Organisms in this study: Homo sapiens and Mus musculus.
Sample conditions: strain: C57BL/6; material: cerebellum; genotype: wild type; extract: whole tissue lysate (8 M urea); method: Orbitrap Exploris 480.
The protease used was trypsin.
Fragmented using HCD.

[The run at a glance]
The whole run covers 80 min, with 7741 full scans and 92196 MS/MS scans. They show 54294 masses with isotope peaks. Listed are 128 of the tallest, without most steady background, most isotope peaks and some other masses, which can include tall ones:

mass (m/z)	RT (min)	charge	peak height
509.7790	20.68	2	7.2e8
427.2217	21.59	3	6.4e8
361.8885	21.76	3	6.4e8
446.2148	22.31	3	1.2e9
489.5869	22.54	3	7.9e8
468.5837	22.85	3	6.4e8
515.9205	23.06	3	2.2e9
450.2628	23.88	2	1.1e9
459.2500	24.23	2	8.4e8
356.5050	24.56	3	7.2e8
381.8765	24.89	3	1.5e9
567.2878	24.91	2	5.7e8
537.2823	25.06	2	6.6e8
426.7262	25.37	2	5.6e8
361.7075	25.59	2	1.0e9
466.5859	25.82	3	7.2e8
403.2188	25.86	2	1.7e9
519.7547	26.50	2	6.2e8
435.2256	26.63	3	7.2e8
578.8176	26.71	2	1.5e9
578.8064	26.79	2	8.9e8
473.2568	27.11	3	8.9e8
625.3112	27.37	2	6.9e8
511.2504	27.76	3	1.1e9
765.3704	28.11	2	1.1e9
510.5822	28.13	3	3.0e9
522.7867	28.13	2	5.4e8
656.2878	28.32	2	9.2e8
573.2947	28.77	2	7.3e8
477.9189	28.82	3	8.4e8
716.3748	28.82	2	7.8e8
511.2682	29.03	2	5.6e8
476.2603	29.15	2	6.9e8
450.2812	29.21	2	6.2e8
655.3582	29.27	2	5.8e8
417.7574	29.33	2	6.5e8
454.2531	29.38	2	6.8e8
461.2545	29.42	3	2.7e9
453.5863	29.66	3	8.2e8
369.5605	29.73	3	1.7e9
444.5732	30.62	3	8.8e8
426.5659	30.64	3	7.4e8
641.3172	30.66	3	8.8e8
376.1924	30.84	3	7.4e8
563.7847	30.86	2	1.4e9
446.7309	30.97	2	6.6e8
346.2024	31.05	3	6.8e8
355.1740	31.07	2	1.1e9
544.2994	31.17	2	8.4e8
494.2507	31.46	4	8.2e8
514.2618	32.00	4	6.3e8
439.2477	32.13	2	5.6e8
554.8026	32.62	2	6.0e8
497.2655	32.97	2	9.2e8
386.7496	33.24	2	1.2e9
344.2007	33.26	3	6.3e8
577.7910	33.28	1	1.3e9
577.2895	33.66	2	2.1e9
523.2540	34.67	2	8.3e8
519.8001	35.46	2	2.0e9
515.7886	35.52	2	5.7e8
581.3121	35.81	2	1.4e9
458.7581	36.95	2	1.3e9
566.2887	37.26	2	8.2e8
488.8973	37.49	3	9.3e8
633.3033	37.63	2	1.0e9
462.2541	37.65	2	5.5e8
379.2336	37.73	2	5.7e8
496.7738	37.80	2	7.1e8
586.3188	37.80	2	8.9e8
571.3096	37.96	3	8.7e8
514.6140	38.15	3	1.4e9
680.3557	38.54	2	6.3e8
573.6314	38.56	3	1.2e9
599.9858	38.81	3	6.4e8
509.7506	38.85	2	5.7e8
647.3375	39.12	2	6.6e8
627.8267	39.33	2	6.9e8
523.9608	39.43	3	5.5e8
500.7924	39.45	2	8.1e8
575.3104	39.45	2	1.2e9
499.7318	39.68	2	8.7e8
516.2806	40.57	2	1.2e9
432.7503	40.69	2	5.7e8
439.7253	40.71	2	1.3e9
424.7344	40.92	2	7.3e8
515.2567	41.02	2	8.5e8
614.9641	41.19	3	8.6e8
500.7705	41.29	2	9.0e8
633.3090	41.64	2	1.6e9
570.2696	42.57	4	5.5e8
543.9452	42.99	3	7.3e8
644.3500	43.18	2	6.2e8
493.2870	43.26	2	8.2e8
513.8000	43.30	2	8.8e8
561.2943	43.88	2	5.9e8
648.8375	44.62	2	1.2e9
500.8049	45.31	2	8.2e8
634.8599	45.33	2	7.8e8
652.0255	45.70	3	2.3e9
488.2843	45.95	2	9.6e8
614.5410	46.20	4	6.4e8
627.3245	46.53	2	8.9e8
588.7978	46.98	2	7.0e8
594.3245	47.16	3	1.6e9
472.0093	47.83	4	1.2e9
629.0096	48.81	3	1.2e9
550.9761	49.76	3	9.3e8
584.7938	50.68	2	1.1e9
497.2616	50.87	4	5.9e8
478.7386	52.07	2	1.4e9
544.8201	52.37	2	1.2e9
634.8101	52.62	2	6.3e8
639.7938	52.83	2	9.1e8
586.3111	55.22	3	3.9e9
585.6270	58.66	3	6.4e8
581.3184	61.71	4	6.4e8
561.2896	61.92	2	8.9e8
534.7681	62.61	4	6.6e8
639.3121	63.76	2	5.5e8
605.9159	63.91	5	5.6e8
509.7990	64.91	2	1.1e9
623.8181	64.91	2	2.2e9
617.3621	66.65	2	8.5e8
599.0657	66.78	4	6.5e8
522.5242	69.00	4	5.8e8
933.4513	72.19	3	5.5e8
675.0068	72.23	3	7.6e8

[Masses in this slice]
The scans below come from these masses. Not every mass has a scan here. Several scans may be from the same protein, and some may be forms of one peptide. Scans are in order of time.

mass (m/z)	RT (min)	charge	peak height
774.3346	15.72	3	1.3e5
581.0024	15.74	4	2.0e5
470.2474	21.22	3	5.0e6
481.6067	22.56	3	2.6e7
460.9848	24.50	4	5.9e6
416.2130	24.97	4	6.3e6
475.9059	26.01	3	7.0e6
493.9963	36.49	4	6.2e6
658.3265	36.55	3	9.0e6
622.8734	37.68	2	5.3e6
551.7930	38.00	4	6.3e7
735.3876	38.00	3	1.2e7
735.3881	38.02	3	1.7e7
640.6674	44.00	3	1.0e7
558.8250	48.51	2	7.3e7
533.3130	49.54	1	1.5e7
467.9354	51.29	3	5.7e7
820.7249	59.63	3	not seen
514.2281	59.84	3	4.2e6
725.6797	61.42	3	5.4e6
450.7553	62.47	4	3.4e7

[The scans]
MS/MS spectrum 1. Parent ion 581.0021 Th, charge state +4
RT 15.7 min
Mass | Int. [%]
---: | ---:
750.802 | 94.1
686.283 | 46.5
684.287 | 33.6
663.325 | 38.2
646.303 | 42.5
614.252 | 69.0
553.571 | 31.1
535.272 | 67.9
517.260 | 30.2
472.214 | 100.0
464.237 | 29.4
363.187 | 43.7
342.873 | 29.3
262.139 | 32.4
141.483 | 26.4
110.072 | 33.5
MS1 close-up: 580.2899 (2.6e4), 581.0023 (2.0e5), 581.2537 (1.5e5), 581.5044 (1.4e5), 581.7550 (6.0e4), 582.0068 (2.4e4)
Fragment assignments: 262.139 (y(2) +DK); 363.187 (y(3) +T); 464.237 (y(4) +T); 535.272 (y(5) +A); 663.325 (y(6) +Q); 472.214 (b(4)); 684.287 (b(6) +PD); 614.252 (b(10)++); 686.283 (b(12)++ +SG); 750.802 (b(13)++ +E); 553.571 (b(15)+++ +GT); 517.260 (y(5)-H2O); 646.303 (y(6)-NH3); 110.072 (imm. H)
Putative IDs: {"READPDDHYQSGEGTQATTDK": "99%"}
From: Inositol 1,4,5-trisphosphate-gated calcium channel ITPR1 (Itpr1, P11881)

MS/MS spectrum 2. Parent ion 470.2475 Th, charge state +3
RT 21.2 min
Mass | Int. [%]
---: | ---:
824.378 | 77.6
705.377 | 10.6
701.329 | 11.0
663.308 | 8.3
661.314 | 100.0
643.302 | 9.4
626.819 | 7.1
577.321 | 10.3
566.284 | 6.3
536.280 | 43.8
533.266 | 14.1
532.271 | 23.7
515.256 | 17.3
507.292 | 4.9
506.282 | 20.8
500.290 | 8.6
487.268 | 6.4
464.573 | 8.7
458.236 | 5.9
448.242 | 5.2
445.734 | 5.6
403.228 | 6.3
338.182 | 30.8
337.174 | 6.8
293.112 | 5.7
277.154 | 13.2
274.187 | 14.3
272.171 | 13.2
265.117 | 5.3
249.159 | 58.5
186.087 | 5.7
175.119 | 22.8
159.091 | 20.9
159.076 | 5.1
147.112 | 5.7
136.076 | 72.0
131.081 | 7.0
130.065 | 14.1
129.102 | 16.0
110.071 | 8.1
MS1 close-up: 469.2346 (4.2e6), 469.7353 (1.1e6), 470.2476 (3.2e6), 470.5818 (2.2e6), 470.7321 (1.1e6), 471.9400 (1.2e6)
Fragment assignments: 175.119 (y(1) +R); 338.182 (y(2) +Y); 626.819 (y(11)++); 458.236 (b(4)); 536.280 (b(10)++); 464.573 (precursor-NH3+++); 136.076 (imm. Y)
Putative IDs: {"RDSVLAASRDYR": "90%"}
From: Inositol 1,4,5-trisphosphate-gated calcium channel ITPR1 (Itpr1, P11881)
Probably mixed in: TRQEWESAGQQAPHPR, charge 4, m/z 470.23; its peaks: 272.171 (y(2)); 506.282 (y(4)); 515.256 (b(4)); 577.321 (y(5)); 705.377 (y(6))

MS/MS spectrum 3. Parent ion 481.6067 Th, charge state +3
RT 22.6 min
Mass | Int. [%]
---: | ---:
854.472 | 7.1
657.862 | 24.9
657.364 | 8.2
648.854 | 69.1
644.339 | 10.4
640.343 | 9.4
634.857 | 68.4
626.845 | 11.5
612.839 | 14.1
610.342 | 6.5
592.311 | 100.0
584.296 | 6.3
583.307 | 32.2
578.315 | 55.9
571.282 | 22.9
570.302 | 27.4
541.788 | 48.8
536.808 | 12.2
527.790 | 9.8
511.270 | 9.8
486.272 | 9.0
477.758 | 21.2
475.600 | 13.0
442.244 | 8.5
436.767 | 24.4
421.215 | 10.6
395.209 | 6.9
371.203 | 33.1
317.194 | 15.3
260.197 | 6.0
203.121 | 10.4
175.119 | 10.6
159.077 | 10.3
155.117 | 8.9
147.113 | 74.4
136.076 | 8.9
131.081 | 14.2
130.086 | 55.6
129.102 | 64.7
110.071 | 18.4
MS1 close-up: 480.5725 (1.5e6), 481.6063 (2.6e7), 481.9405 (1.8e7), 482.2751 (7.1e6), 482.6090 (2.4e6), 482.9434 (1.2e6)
Fragment assignments: 147.113 (y(1) +K); 260.197 (y(2) +L); 436.767 (y(7)++); 536.808 (y(9)++ +AE); 371.203 (b(3) +RVD); 442.244 (b(4) +A); 571.282 (b(5) +E); 421.215 (b(7)++ +NR); 477.758 (b(8)++ +L); 541.788 (b(9)++ +Q); 592.311 (b(10)++ +T); 648.854 (b(11)++ +L); 129.102 (y(1)-H2O); 130.086 (y(1)-NH3); 583.307 (b(10)-H2O++); 640.343 (b(11)-NH3++); 475.600 (precursor-H2O+++)
Putative IDs: {"RVDAENRLQTLK": "99%"}
From: Prelamin-A/C (Lmna, P48678)

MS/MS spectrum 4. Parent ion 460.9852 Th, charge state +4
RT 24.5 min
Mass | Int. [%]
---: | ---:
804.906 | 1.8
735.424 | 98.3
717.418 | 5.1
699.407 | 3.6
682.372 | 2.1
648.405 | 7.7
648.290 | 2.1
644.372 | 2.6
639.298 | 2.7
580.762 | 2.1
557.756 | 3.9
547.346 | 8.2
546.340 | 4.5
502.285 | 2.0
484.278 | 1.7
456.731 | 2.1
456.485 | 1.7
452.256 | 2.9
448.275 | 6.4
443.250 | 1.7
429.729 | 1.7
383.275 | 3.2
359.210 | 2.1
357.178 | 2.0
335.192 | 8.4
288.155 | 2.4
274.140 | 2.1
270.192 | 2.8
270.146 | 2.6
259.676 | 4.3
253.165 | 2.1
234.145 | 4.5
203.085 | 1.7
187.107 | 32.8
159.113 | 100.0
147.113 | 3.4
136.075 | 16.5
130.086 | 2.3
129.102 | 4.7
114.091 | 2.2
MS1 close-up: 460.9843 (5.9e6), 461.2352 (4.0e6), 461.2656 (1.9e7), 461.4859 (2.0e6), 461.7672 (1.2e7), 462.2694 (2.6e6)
Fragment assignments: 147.113 (y(1) +K); 234.145 (y(2) +S); 648.290 (y(11)++); 270.192 (b(2) +LR); 383.275 (b(3) +I); 546.340 (b(4) +Y); 129.102 (y(1)-H2O); 130.086 (y(1)-NH3); 274.140 (y(3)-NH3); 557.756 (y(10)-H2O++); 253.165 (b(2)-NH3); 456.485 (precursor-H2O++++); 456.731 (precursor-NH3++++); 136.075 (imm. Y)
Putative IDs: {"LRIYYT[Dehydrated]TERDEQGSK": "10%", "LRIYYTT[Dehydrated]ERDEQGSK": "10%", "LRIYYTTERD[Dehydrated]EQGSK": "5%", "something unlisted": "75%"}
From: Inositol 1,4,5-trisphosphate-gated calcium channel ITPR1 (Itpr1, P11881), if the peptide is right

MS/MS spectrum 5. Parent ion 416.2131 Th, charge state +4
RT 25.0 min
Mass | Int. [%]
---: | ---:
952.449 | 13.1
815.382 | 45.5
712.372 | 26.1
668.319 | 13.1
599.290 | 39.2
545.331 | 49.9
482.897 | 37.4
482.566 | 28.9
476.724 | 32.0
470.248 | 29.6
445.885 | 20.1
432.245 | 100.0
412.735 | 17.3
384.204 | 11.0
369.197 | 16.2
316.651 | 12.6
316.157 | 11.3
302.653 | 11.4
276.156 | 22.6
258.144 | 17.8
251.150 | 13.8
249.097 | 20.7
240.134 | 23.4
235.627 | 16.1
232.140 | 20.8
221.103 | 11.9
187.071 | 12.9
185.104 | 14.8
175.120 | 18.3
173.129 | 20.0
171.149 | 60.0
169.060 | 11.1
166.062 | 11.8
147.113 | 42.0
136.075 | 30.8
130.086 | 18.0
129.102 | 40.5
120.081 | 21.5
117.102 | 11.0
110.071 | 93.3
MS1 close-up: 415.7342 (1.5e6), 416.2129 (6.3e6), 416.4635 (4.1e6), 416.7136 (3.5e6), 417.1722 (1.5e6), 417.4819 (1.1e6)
Fragment assignments: 175.120 (y(1) +R); 232.140 (y(2) +G); 369.197 (y(3) +H); 185.104 (y(3)++); 470.248 (y(4) +T); 235.627 (y(4)++); 599.290 (y(5) +E); 712.372 (y(6) +I); 815.382 (y(7) +C); 952.449 (y(8) +H); 476.724 (y(8)++); 668.319 (y(11)++ +HFV); 445.885 (y(11)+++); 171.149 (a(2)); 384.204 (internal-HFV); 110.071 (imm. H); 120.081 (imm. F)
Putative IDs: {"VVQHFVHCIETHGR": "99%"}
From: Inositol 1,4,5-trisphosphate-gated calcium channel ITPR1 (Itpr1, P11881) (or a close relative)

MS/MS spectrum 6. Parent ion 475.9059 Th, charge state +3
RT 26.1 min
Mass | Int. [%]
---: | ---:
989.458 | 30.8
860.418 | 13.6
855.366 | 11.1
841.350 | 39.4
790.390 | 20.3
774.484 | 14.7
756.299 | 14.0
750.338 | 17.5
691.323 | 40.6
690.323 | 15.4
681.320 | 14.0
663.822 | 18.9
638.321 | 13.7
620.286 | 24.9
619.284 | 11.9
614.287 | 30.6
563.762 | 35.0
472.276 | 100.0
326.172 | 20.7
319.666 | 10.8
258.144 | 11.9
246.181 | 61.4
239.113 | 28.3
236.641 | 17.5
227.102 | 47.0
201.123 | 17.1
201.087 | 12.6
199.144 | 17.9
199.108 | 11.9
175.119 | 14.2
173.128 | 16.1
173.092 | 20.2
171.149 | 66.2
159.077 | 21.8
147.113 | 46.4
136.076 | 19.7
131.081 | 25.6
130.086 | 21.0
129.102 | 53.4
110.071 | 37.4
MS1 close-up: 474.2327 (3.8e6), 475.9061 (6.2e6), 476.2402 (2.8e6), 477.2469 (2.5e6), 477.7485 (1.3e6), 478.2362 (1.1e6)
Fragment assignments: 147.113 (y(1) +K); 246.181 (y(2) +V); 472.276 (y(4) +PE); 236.641 (y(4)++); 860.418 (y(7) +DC[Carbamidomethyl]I); 989.458 (y(8) +E); 563.762 (y(9)++ +H); 614.287 (y(10)++ +T); 663.822 (y(11)++ +V); 199.144 (b(2) +VV); 681.320 (b(6)); 841.350 (b(7) +C[Carbamidomethyl]); 129.102 (y(1)-H2O); 130.086 (y(1)-NH3); 171.149 (a(2)); 173.128 (internal-VT-CO); 199.108 (internal-PE-CO); 201.123 (internal-VT); 227.102 (internal-PE); 239.113 (internal-TH); 326.172 (internal-PEV); 110.071 (imm. H)
Putative IDs: {"VVTHEDC[Carbamidomethyl]IPEVK": "99%"}
From: Inositol 1,4,5-trisphosphate-gated calcium channel ITPR1 (Itpr1, P11881)

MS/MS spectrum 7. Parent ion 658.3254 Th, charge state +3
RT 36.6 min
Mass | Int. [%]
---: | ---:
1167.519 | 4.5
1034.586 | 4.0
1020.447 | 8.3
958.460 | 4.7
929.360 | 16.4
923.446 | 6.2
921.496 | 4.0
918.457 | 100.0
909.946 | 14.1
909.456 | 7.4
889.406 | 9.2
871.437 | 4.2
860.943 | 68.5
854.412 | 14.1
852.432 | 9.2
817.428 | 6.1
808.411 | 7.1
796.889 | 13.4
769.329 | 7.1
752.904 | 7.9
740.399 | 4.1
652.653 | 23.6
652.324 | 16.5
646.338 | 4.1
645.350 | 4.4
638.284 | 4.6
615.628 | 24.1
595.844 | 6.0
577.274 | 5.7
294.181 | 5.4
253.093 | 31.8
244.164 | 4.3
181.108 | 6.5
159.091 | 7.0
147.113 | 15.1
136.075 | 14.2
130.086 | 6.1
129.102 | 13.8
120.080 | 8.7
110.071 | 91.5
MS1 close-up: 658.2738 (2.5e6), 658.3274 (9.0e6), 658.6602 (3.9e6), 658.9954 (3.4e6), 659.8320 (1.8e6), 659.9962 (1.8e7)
Fragment assignments: 147.113 (y(1) +K); 244.164 (y(2) +P); 645.350 (y(5) +NMR); 808.411 (y(6) +Y); 921.496 (y(7) +L); 1034.586 (y(8) +I); 595.844 (y(9)++ +R); 752.904 (y(12)++ +NAE); 817.428 (y(13)++ +E); 860.943 (y(14)++ +S); 918.457 (y(15)++ +D); 253.093 (b(2) +HD); 129.102 (y(1)-H2O); 130.086 (y(1)-NH3); 852.432 (y(14)-NH3++); 909.456 (y(15)-H2O++); 909.946 (y(15)-NH3++); 652.324 (precursor-H2O+++); 652.653 (precursor-NH3+++); 110.071 (imm. H); 136.075 (imm. Y)
Putative IDs: {"HDSENAERILYNMRPK": "99%"}
From: Inositol 1,4,5-trisphosphate-gated calcium channel ITPR1 (Itpr1, P11881)

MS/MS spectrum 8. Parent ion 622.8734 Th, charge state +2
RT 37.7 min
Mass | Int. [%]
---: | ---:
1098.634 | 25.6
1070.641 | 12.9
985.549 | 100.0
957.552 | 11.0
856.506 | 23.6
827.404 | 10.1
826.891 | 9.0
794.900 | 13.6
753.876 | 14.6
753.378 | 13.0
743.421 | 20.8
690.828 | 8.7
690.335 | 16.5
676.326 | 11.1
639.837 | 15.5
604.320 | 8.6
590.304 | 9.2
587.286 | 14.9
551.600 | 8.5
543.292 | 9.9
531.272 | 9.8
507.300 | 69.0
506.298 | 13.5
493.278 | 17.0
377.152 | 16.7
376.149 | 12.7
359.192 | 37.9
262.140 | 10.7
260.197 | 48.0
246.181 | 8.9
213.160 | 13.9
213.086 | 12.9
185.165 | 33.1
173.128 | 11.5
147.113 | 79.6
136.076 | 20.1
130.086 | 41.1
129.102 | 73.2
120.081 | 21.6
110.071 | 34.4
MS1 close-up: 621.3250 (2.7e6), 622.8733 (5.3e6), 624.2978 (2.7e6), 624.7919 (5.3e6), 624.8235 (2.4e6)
Fragment assignments: 147.113 (y(1) +K); 260.197 (y(2) +L); 531.272 (b(4)); 743.421 (b(6) +LV); 856.506 (b(7) +L); 985.549 (b(8) +E); 493.278 (b(8)++); 1098.634 (b(9) +L); 129.102 (y(1)-H2O); 130.086 (y(1)-NH3); 957.552 (a(8)); 1070.641 (a(9))
Putative IDs: {"KRMDLVLELK": "99%"}
From: Inositol 1,4,5-trisphosphate-gated calcium channel ITPR1 (Itpr1, P11881)

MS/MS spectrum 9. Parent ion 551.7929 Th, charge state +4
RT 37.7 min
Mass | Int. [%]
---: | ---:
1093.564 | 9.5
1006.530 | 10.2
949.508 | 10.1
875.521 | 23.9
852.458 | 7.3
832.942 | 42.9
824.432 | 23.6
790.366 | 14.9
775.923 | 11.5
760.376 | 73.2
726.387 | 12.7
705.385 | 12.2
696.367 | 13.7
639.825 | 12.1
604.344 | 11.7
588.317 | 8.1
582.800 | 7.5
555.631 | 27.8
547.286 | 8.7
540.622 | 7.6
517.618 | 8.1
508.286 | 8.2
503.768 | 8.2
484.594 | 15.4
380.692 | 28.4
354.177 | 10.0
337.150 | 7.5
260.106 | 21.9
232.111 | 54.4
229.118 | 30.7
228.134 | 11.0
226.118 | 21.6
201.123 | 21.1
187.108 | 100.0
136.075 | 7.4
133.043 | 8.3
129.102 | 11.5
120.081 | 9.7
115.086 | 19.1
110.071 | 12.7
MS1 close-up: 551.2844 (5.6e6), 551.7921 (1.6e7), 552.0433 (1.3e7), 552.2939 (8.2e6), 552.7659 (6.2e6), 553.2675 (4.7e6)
Fragment assignments: 187.108 (y(2) +PA); 875.521 (b(8)); 726.387 (b(13)++); 484.594 (b(13)+++); 775.923 (b(14)++ +V); 517.618 (b(14)+++); 832.942 (b(15)++ +N); 555.631 (b(15)+++); 824.432 (b(15)-NH3++); 547.286 (precursor-H2O++++); 354.177 (internal-PQQ); 110.071 (imm. H)
Putative IDs: {"QRIGLLGHPPHMNVNPQQPA": "90%"}
From: Inositol 1,4,5-trisphosphate-gated calcium channel ITPR1 (Itpr1, P11881)
Probably mixed in: C[Carbamidomethyl]VINASGPFTDSVRK, charge 3, m/z 550.95; its peaks: 260.106 (b(2)); 604.344 (y(5)); 705.385 (y(6)); 852.458 (y(7)); 949.508 (y(8)); 1006.530 (y(9)); 1093.564 (y(10))

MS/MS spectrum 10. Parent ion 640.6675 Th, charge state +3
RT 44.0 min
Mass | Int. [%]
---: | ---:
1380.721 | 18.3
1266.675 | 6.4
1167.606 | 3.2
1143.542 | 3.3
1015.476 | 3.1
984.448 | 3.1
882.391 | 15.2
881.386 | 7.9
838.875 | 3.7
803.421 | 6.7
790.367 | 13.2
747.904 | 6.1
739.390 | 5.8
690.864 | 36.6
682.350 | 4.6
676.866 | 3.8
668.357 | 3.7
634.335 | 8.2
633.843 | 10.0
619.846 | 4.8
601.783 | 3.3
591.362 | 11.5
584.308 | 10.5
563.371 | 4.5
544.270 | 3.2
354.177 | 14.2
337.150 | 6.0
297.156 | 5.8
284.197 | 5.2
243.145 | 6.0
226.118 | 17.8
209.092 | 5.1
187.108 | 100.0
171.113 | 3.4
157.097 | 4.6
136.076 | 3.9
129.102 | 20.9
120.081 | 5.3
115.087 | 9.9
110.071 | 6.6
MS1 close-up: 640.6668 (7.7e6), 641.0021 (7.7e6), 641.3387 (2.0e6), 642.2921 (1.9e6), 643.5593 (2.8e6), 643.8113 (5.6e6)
Compared with scan 9, the neutral mass is about 284.16 Da lighter. Recurring here: scan 9's y(2). Moved by the same mass, divided by the ion's charge: that scan's b(8) to 591.362 (b(6) here), b(13)++ to 584.308 (b(11)++ here), b(14)++ to 633.843 (b(12)++ here), b(15)++ to 690.864 (b(13)++ here).
Fragment assignments: 187.108 (y(2) +PA); 171.113 (b(2) +IG); 284.197 (b(3) +L); 591.362 (b(6) +LGH); 1167.606 (b(11)); 584.308 (b(11)++); 1266.675 (b(12) +V); 633.843 (b(12)++); 1380.721 (b(13) +N); 690.864 (b(13)++); 739.390 (b(14)++ +P); 803.421 (b(15)++ +Q); 297.156 (y(3)-H2O); 682.350 (b(13)-NH3++); 226.118 (internal-PQ); 354.177 (internal-PQQ); 110.071 (imm. H)
Putative IDs: {"IGLLGHPPHMNVNPQQPA": "99%"}
From: Inositol 1,4,5-trisphosphate-gated calcium channel ITPR1 (Itpr1, P11881)

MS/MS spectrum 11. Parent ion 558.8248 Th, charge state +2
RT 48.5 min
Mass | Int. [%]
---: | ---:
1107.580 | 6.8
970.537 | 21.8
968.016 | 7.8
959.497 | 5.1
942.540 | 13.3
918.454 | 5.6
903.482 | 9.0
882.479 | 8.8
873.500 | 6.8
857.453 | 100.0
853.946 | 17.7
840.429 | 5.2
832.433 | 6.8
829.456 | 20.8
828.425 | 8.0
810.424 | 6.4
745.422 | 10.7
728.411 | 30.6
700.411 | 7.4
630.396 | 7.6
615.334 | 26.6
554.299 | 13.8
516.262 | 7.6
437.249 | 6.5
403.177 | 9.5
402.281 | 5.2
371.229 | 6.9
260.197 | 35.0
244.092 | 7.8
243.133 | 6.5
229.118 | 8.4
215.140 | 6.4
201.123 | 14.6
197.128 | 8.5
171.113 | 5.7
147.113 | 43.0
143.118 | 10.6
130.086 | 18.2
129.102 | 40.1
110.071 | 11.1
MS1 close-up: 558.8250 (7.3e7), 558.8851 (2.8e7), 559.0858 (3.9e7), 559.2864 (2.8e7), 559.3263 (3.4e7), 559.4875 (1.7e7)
Against scan 8, this peptide measures about 128.10 Da lighter. Recurring here: that scan's y(1) and y(2). Shifted by that mass: scan 8's b(4) to 403.177 (b(3) here), b(6) to 615.334 (b(5) here), b(7) to 728.411 (b(6) here), b(8) to 857.453 (b(7) here), b(9) to 970.537 (b(8) here).
Fragment assignments: 147.113 (y(1) +K); 260.197 (y(2) +L); 403.177 (b(3) +RMD); 516.262 (b(4) +L); 615.334 (b(5) +V); 728.411 (b(6) +L); 857.453 (b(7) +E); 970.537 (b(8) +L); 129.102 (y(1)-H2O); 130.086 (y(1)-NH3); 371.229 (y(3)-H2O); 942.540 (y(8)-H2O); 840.429 (b(7)-NH3); 829.456 (a(7)); 201.123 (internal-DL-CO); 229.118 (internal-DL)
Putative IDs: {"RMDLVLELK": "99%"}
From: Inositol 1,4,5-trisphosphate-gated calcium channel ITPR1 (Itpr1, P11881)
Probably mixed in: EIDQEAAVEVSQLRDPQHDLDRVK, charge 5, m/z 558.89; its peaks: 243.133 (b(2)); 402.281 (y(3)); 630.396 (y(5)); 745.422 (y(6)); 882.479 (y(7))

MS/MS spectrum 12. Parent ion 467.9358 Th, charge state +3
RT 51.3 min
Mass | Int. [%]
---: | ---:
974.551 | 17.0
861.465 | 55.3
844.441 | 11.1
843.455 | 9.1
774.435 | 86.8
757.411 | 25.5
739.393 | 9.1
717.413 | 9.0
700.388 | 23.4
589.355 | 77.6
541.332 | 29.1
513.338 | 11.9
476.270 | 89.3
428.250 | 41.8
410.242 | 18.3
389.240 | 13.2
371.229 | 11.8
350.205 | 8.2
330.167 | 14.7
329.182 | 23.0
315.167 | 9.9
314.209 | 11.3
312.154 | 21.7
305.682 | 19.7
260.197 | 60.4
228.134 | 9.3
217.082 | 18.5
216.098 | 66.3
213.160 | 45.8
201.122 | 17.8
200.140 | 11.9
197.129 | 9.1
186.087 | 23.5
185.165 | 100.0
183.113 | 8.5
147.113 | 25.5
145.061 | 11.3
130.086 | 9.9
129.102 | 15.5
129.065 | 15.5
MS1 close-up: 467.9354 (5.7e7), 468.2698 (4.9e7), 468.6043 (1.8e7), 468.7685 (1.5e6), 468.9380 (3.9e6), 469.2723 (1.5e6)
Fragment assignments: 147.113 (y(1) +K); 260.197 (y(2) +L); 389.240 (y(3) +E); 476.270 (y(4) +S); 589.355 (y(5) +L); 717.413 (y(6) +Q); 774.435 (y(7) +G); 861.465 (y(8) +S); 974.551 (y(9) +L); 213.160 (b(2) +LV); 314.209 (b(3) +T); 428.250 (b(4) +N); 541.332 (b(5) +L); 129.102 (y(1)-H2O); 130.086 (y(1)-NH3); 371.229 (y(3)-H2O); 700.388 (y(6)-NH3); 350.205 (y(6)-H2O++); 757.411 (y(7)-NH3); 843.455 (y(8)-H2O); 844.441 (y(8)-NH3); 410.242 (b(4)-H2O); 185.165 (a(2)); 513.338 (a(5)); 145.061 (internal-SG); 183.113 (internal-VT-H2O); 186.087 (internal-GQ); 200.140 (internal-NL-CO); 201.122 (internal-VT); 216.098 (internal-TN); 217.082 (internal-SE); 228.134 (internal-NL); 312.154 (internal-LSE-H2O); 315.167 (internal-VTN); 329.182 (internal-TNL); 330.167 (internal-LSE)
Putative IDs: {"LVTNLSGQLSELK": "99%"}
From: Inositol 1,4,5-trisphosphate-gated calcium channel ITPR1 (Itpr1, P11881)

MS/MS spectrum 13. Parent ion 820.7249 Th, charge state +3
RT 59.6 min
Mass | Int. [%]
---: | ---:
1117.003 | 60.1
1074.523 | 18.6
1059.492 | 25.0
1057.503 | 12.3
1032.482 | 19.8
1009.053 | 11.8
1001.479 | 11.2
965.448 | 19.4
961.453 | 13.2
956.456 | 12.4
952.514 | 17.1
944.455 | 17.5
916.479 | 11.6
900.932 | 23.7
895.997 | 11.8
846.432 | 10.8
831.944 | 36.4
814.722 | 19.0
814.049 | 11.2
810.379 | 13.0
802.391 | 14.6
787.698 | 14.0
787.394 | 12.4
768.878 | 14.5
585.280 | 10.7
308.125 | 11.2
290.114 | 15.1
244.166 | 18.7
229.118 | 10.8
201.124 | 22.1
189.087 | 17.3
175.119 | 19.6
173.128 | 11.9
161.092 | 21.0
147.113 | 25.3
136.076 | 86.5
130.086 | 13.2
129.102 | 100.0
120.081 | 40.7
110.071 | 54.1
Fragment assignments: 175.119 (y(1) +R); 768.878 (y(13)++); 900.932 (y(15)++ +YT); 965.448 (y(16)++ +E); 1059.492 (y(18)++ +ST); 1117.003 (y(19)++ +D); 956.456 (y(16)-H2O++); 814.722 (precursor-H2O+++); 136.076 (imm. Y)
Putative IDs: {"VKDSTEYTGPESYVAEMIRER": "90%"}
From: Inositol 1,4,5-trisphosphate-gated calcium channel ITPR1 (Itpr1, P11881)

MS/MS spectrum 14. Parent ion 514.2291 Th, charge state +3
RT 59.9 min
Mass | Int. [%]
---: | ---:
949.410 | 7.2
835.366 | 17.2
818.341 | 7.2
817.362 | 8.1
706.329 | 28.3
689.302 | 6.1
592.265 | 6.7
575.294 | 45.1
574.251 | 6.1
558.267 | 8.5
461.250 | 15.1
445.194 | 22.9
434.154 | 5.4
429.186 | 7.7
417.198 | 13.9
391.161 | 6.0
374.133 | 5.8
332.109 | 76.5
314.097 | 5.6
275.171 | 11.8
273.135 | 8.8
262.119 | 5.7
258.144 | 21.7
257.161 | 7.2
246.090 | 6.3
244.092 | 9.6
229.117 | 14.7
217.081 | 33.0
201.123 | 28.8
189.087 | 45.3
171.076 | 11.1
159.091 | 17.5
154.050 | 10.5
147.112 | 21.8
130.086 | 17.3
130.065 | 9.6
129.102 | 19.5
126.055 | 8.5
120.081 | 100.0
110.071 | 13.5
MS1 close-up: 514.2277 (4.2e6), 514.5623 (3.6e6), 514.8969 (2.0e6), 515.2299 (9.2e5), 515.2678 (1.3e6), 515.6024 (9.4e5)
Fragment assignments: 147.112 (y(1) +K); 275.171 (y(2) +Q); 461.250 (y(3) +W); 575.294 (y(4) +N); 706.329 (y(5) +M); 835.366 (y(6) +E); 949.410 (y(7) +N); 217.081 (b(2) +SE); 332.109 (b(3) +D); 445.194 (b(4) +L); 592.265 (b(5) +F); 129.102 (y(1)-H2O); 130.086 (y(1)-NH3); 257.161 (y(2)-H2O); 258.144 (y(2)-NH3); 558.267 (y(4)-NH3); 689.302 (y(5)-NH3); 817.362 (y(6)-H2O); 818.341 (y(6)-NH3); 314.097 (b(3)-H2O); 574.251 (b(5)-H2O); 189.087 (a(2)); 417.198 (a(4)); 201.123 (internal-DL-CO); 229.117 (internal-DL); 244.092 (internal-NE); 246.090 (internal-MN); 262.119 (internal-FN); 391.161 (internal-FNE); 429.186 (internal-NWQ); 120.081 (imm. F); 159.091 (imm. W)
Putative IDs: {"SEDLFNEMNWQK": "99%"}
From: Inositol 1,4,5-trisphosphate-gated calcium channel ITPR1 (Itpr1, P11881)

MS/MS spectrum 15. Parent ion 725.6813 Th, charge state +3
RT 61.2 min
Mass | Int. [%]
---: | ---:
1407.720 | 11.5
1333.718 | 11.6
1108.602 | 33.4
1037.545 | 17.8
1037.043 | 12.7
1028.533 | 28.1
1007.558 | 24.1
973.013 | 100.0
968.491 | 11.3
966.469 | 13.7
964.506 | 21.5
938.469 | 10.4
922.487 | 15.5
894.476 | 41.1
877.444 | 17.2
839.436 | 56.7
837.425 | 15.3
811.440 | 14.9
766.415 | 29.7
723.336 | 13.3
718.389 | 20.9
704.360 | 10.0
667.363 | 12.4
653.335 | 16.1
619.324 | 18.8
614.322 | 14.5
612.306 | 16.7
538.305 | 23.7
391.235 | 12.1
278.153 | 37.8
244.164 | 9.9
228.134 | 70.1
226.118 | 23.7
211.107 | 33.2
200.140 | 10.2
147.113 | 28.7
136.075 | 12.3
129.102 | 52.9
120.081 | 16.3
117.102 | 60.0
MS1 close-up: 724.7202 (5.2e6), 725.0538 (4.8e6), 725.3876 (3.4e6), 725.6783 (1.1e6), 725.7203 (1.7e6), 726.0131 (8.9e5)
Fragment assignments: 619.324 (y(5)); 718.389 (y(6) +V); 968.491 (y(8) +SY); 136.075 (imm. Y)
Putative IDs: {"VKDSTEYTGPESYVAEMIR": "60%", "something unlisted": "40%"}
From: Inositol 1,4,5-trisphosphate-gated calcium channel ITPR1 (Itpr1, P11881), if the peptide is right
Probably mixed in: VQTERPQPQTLQLDFLMK, charge 3, m/z 724.72; its peaks: 147.113 (y(1)); 228.134 (b(2)); 278.153 (y(2)); 391.235 (y(3)); 538.305 (y(4)); 614.322 (b(5)); 653.335 (y(5)); 766.415 (y(6)); 839.436 (b(7)); 894.476 (y(7)); 1007.558 (y(8)); 1108.602 (y(9)); 1333.718 (y(11))

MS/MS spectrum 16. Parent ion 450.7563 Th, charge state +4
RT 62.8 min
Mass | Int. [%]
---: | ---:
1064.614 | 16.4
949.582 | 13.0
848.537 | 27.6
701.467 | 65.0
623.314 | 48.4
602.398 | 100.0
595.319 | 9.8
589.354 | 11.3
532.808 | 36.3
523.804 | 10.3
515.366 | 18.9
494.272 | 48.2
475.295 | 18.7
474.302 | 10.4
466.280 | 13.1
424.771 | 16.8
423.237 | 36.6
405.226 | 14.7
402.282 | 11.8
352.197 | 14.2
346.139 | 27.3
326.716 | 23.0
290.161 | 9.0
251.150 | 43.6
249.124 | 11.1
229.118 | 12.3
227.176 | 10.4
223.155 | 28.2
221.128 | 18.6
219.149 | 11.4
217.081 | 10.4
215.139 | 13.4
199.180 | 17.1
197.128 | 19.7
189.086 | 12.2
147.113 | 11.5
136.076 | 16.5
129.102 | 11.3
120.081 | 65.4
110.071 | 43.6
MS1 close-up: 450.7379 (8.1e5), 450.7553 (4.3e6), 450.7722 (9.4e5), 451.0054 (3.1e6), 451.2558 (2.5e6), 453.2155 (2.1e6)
Fragment assignments: 147.113 (y(1) +K); 402.282 (y(3) +VR); 515.366 (y(4) +L); 602.398 (y(5) +S); 701.467 (y(6) +V); 848.537 (y(7) +F); 424.771 (y(7)++); 949.582 (y(8) +T); 475.295 (y(8)++); 1064.614 (y(9) +D); 532.808 (y(9)++); 589.354 (y(10)++ +I); 251.150 (b(2) +HI); 352.197 (b(3) +T); 423.237 (b(4) +A); 494.272 (b(5) +A); 623.314 (b(6) +E); 129.102 (y(1)-H2O); 523.804 (y(9)-H2O++); 405.226 (b(4)-H2O); 223.155 (a(2)); 466.280 (a(5)); 595.319 (a(6)); 189.086 (internal-DT-CO); 197.128 (internal-IT-H2O); 215.139 (internal-IT); 217.081 (internal-DT); 221.128 (internal-TF-CO); 229.118 (internal-ID); 249.124 (internal-TF); 110.071 (imm. H); 120.081 (imm. F)
Putative IDs: {"HITAAEIDTFVSLVRK": "99%"}
From: Inositol 1,4,5-trisphosphate-gated calcium channel ITPR1 (Itpr1, P11881)

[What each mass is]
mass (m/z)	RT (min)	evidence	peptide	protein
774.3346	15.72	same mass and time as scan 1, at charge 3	READPDDHYQSGEGTQATTDK	Itpr1
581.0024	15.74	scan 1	READPDDHYQSGEGTQATTDK	Itpr1
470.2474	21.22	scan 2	RDSVLAASRDYR	Itpr1
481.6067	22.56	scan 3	RVDAENRLQTLK	Lmna
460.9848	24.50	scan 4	LRIYYT[Dehydrated]TERDEQGSK (only a guess)	Itpr1, if the peptide is right
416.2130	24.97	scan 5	VVQHFVHCIETHGR	Itpr1 (or a close relative)
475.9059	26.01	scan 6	VVTHEDC[Carbamidomethyl]IPEVK	Itpr1
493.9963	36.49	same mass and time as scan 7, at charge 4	HDSENAERILYNMRPK	Itpr1
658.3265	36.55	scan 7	HDSENAERILYNMRPK	Itpr1
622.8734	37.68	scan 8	KRMDLVLELK	Itpr1
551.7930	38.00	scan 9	QRIGLLGHPPHMNVNPQQPA	Itpr1
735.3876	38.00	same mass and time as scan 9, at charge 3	QRIGLLGHPPHMNVNPQQPA	Itpr1
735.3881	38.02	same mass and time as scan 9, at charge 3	QRIGLLGHPPHMNVNPQQPA	Itpr1
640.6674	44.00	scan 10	IGLLGHPPHMNVNPQQPA	Itpr1
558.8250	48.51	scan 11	RMDLVLELK	Itpr1
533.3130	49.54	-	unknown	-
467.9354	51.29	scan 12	LVTNLSGQLSELK	Itpr1
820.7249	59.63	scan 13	VKDSTEYTGPESYVAEMIRER	Itpr1
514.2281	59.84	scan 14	SEDLFNEMNWQK	Itpr1
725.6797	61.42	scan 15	VKDSTEYTGPESYVAEMIR (uncertain)	Itpr1, if the peptide is right
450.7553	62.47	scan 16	HITAAEIDTFVSLVRK	Itpr1

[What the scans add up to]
- Scans 1, 2, 5, 6, 7, 8, 9, 10, 11, 12, 13, 14 and 16: 13 peptides of Inositol 1,4,5-trisphosphate-gated calcium channel ITPR1 (Itpr1, P11881). These scans cover residues 609-624, 1291-1304, 1408-1419, 1586-1597, 1931-1951, 2079-2088, 2103-2118, 2246-2257, 2649-2669, 2707-2719 and 2730-2749 of its 2749 residues. 1 of the peptides could also come from a close relative. Scans 4 and 15 may belong here too.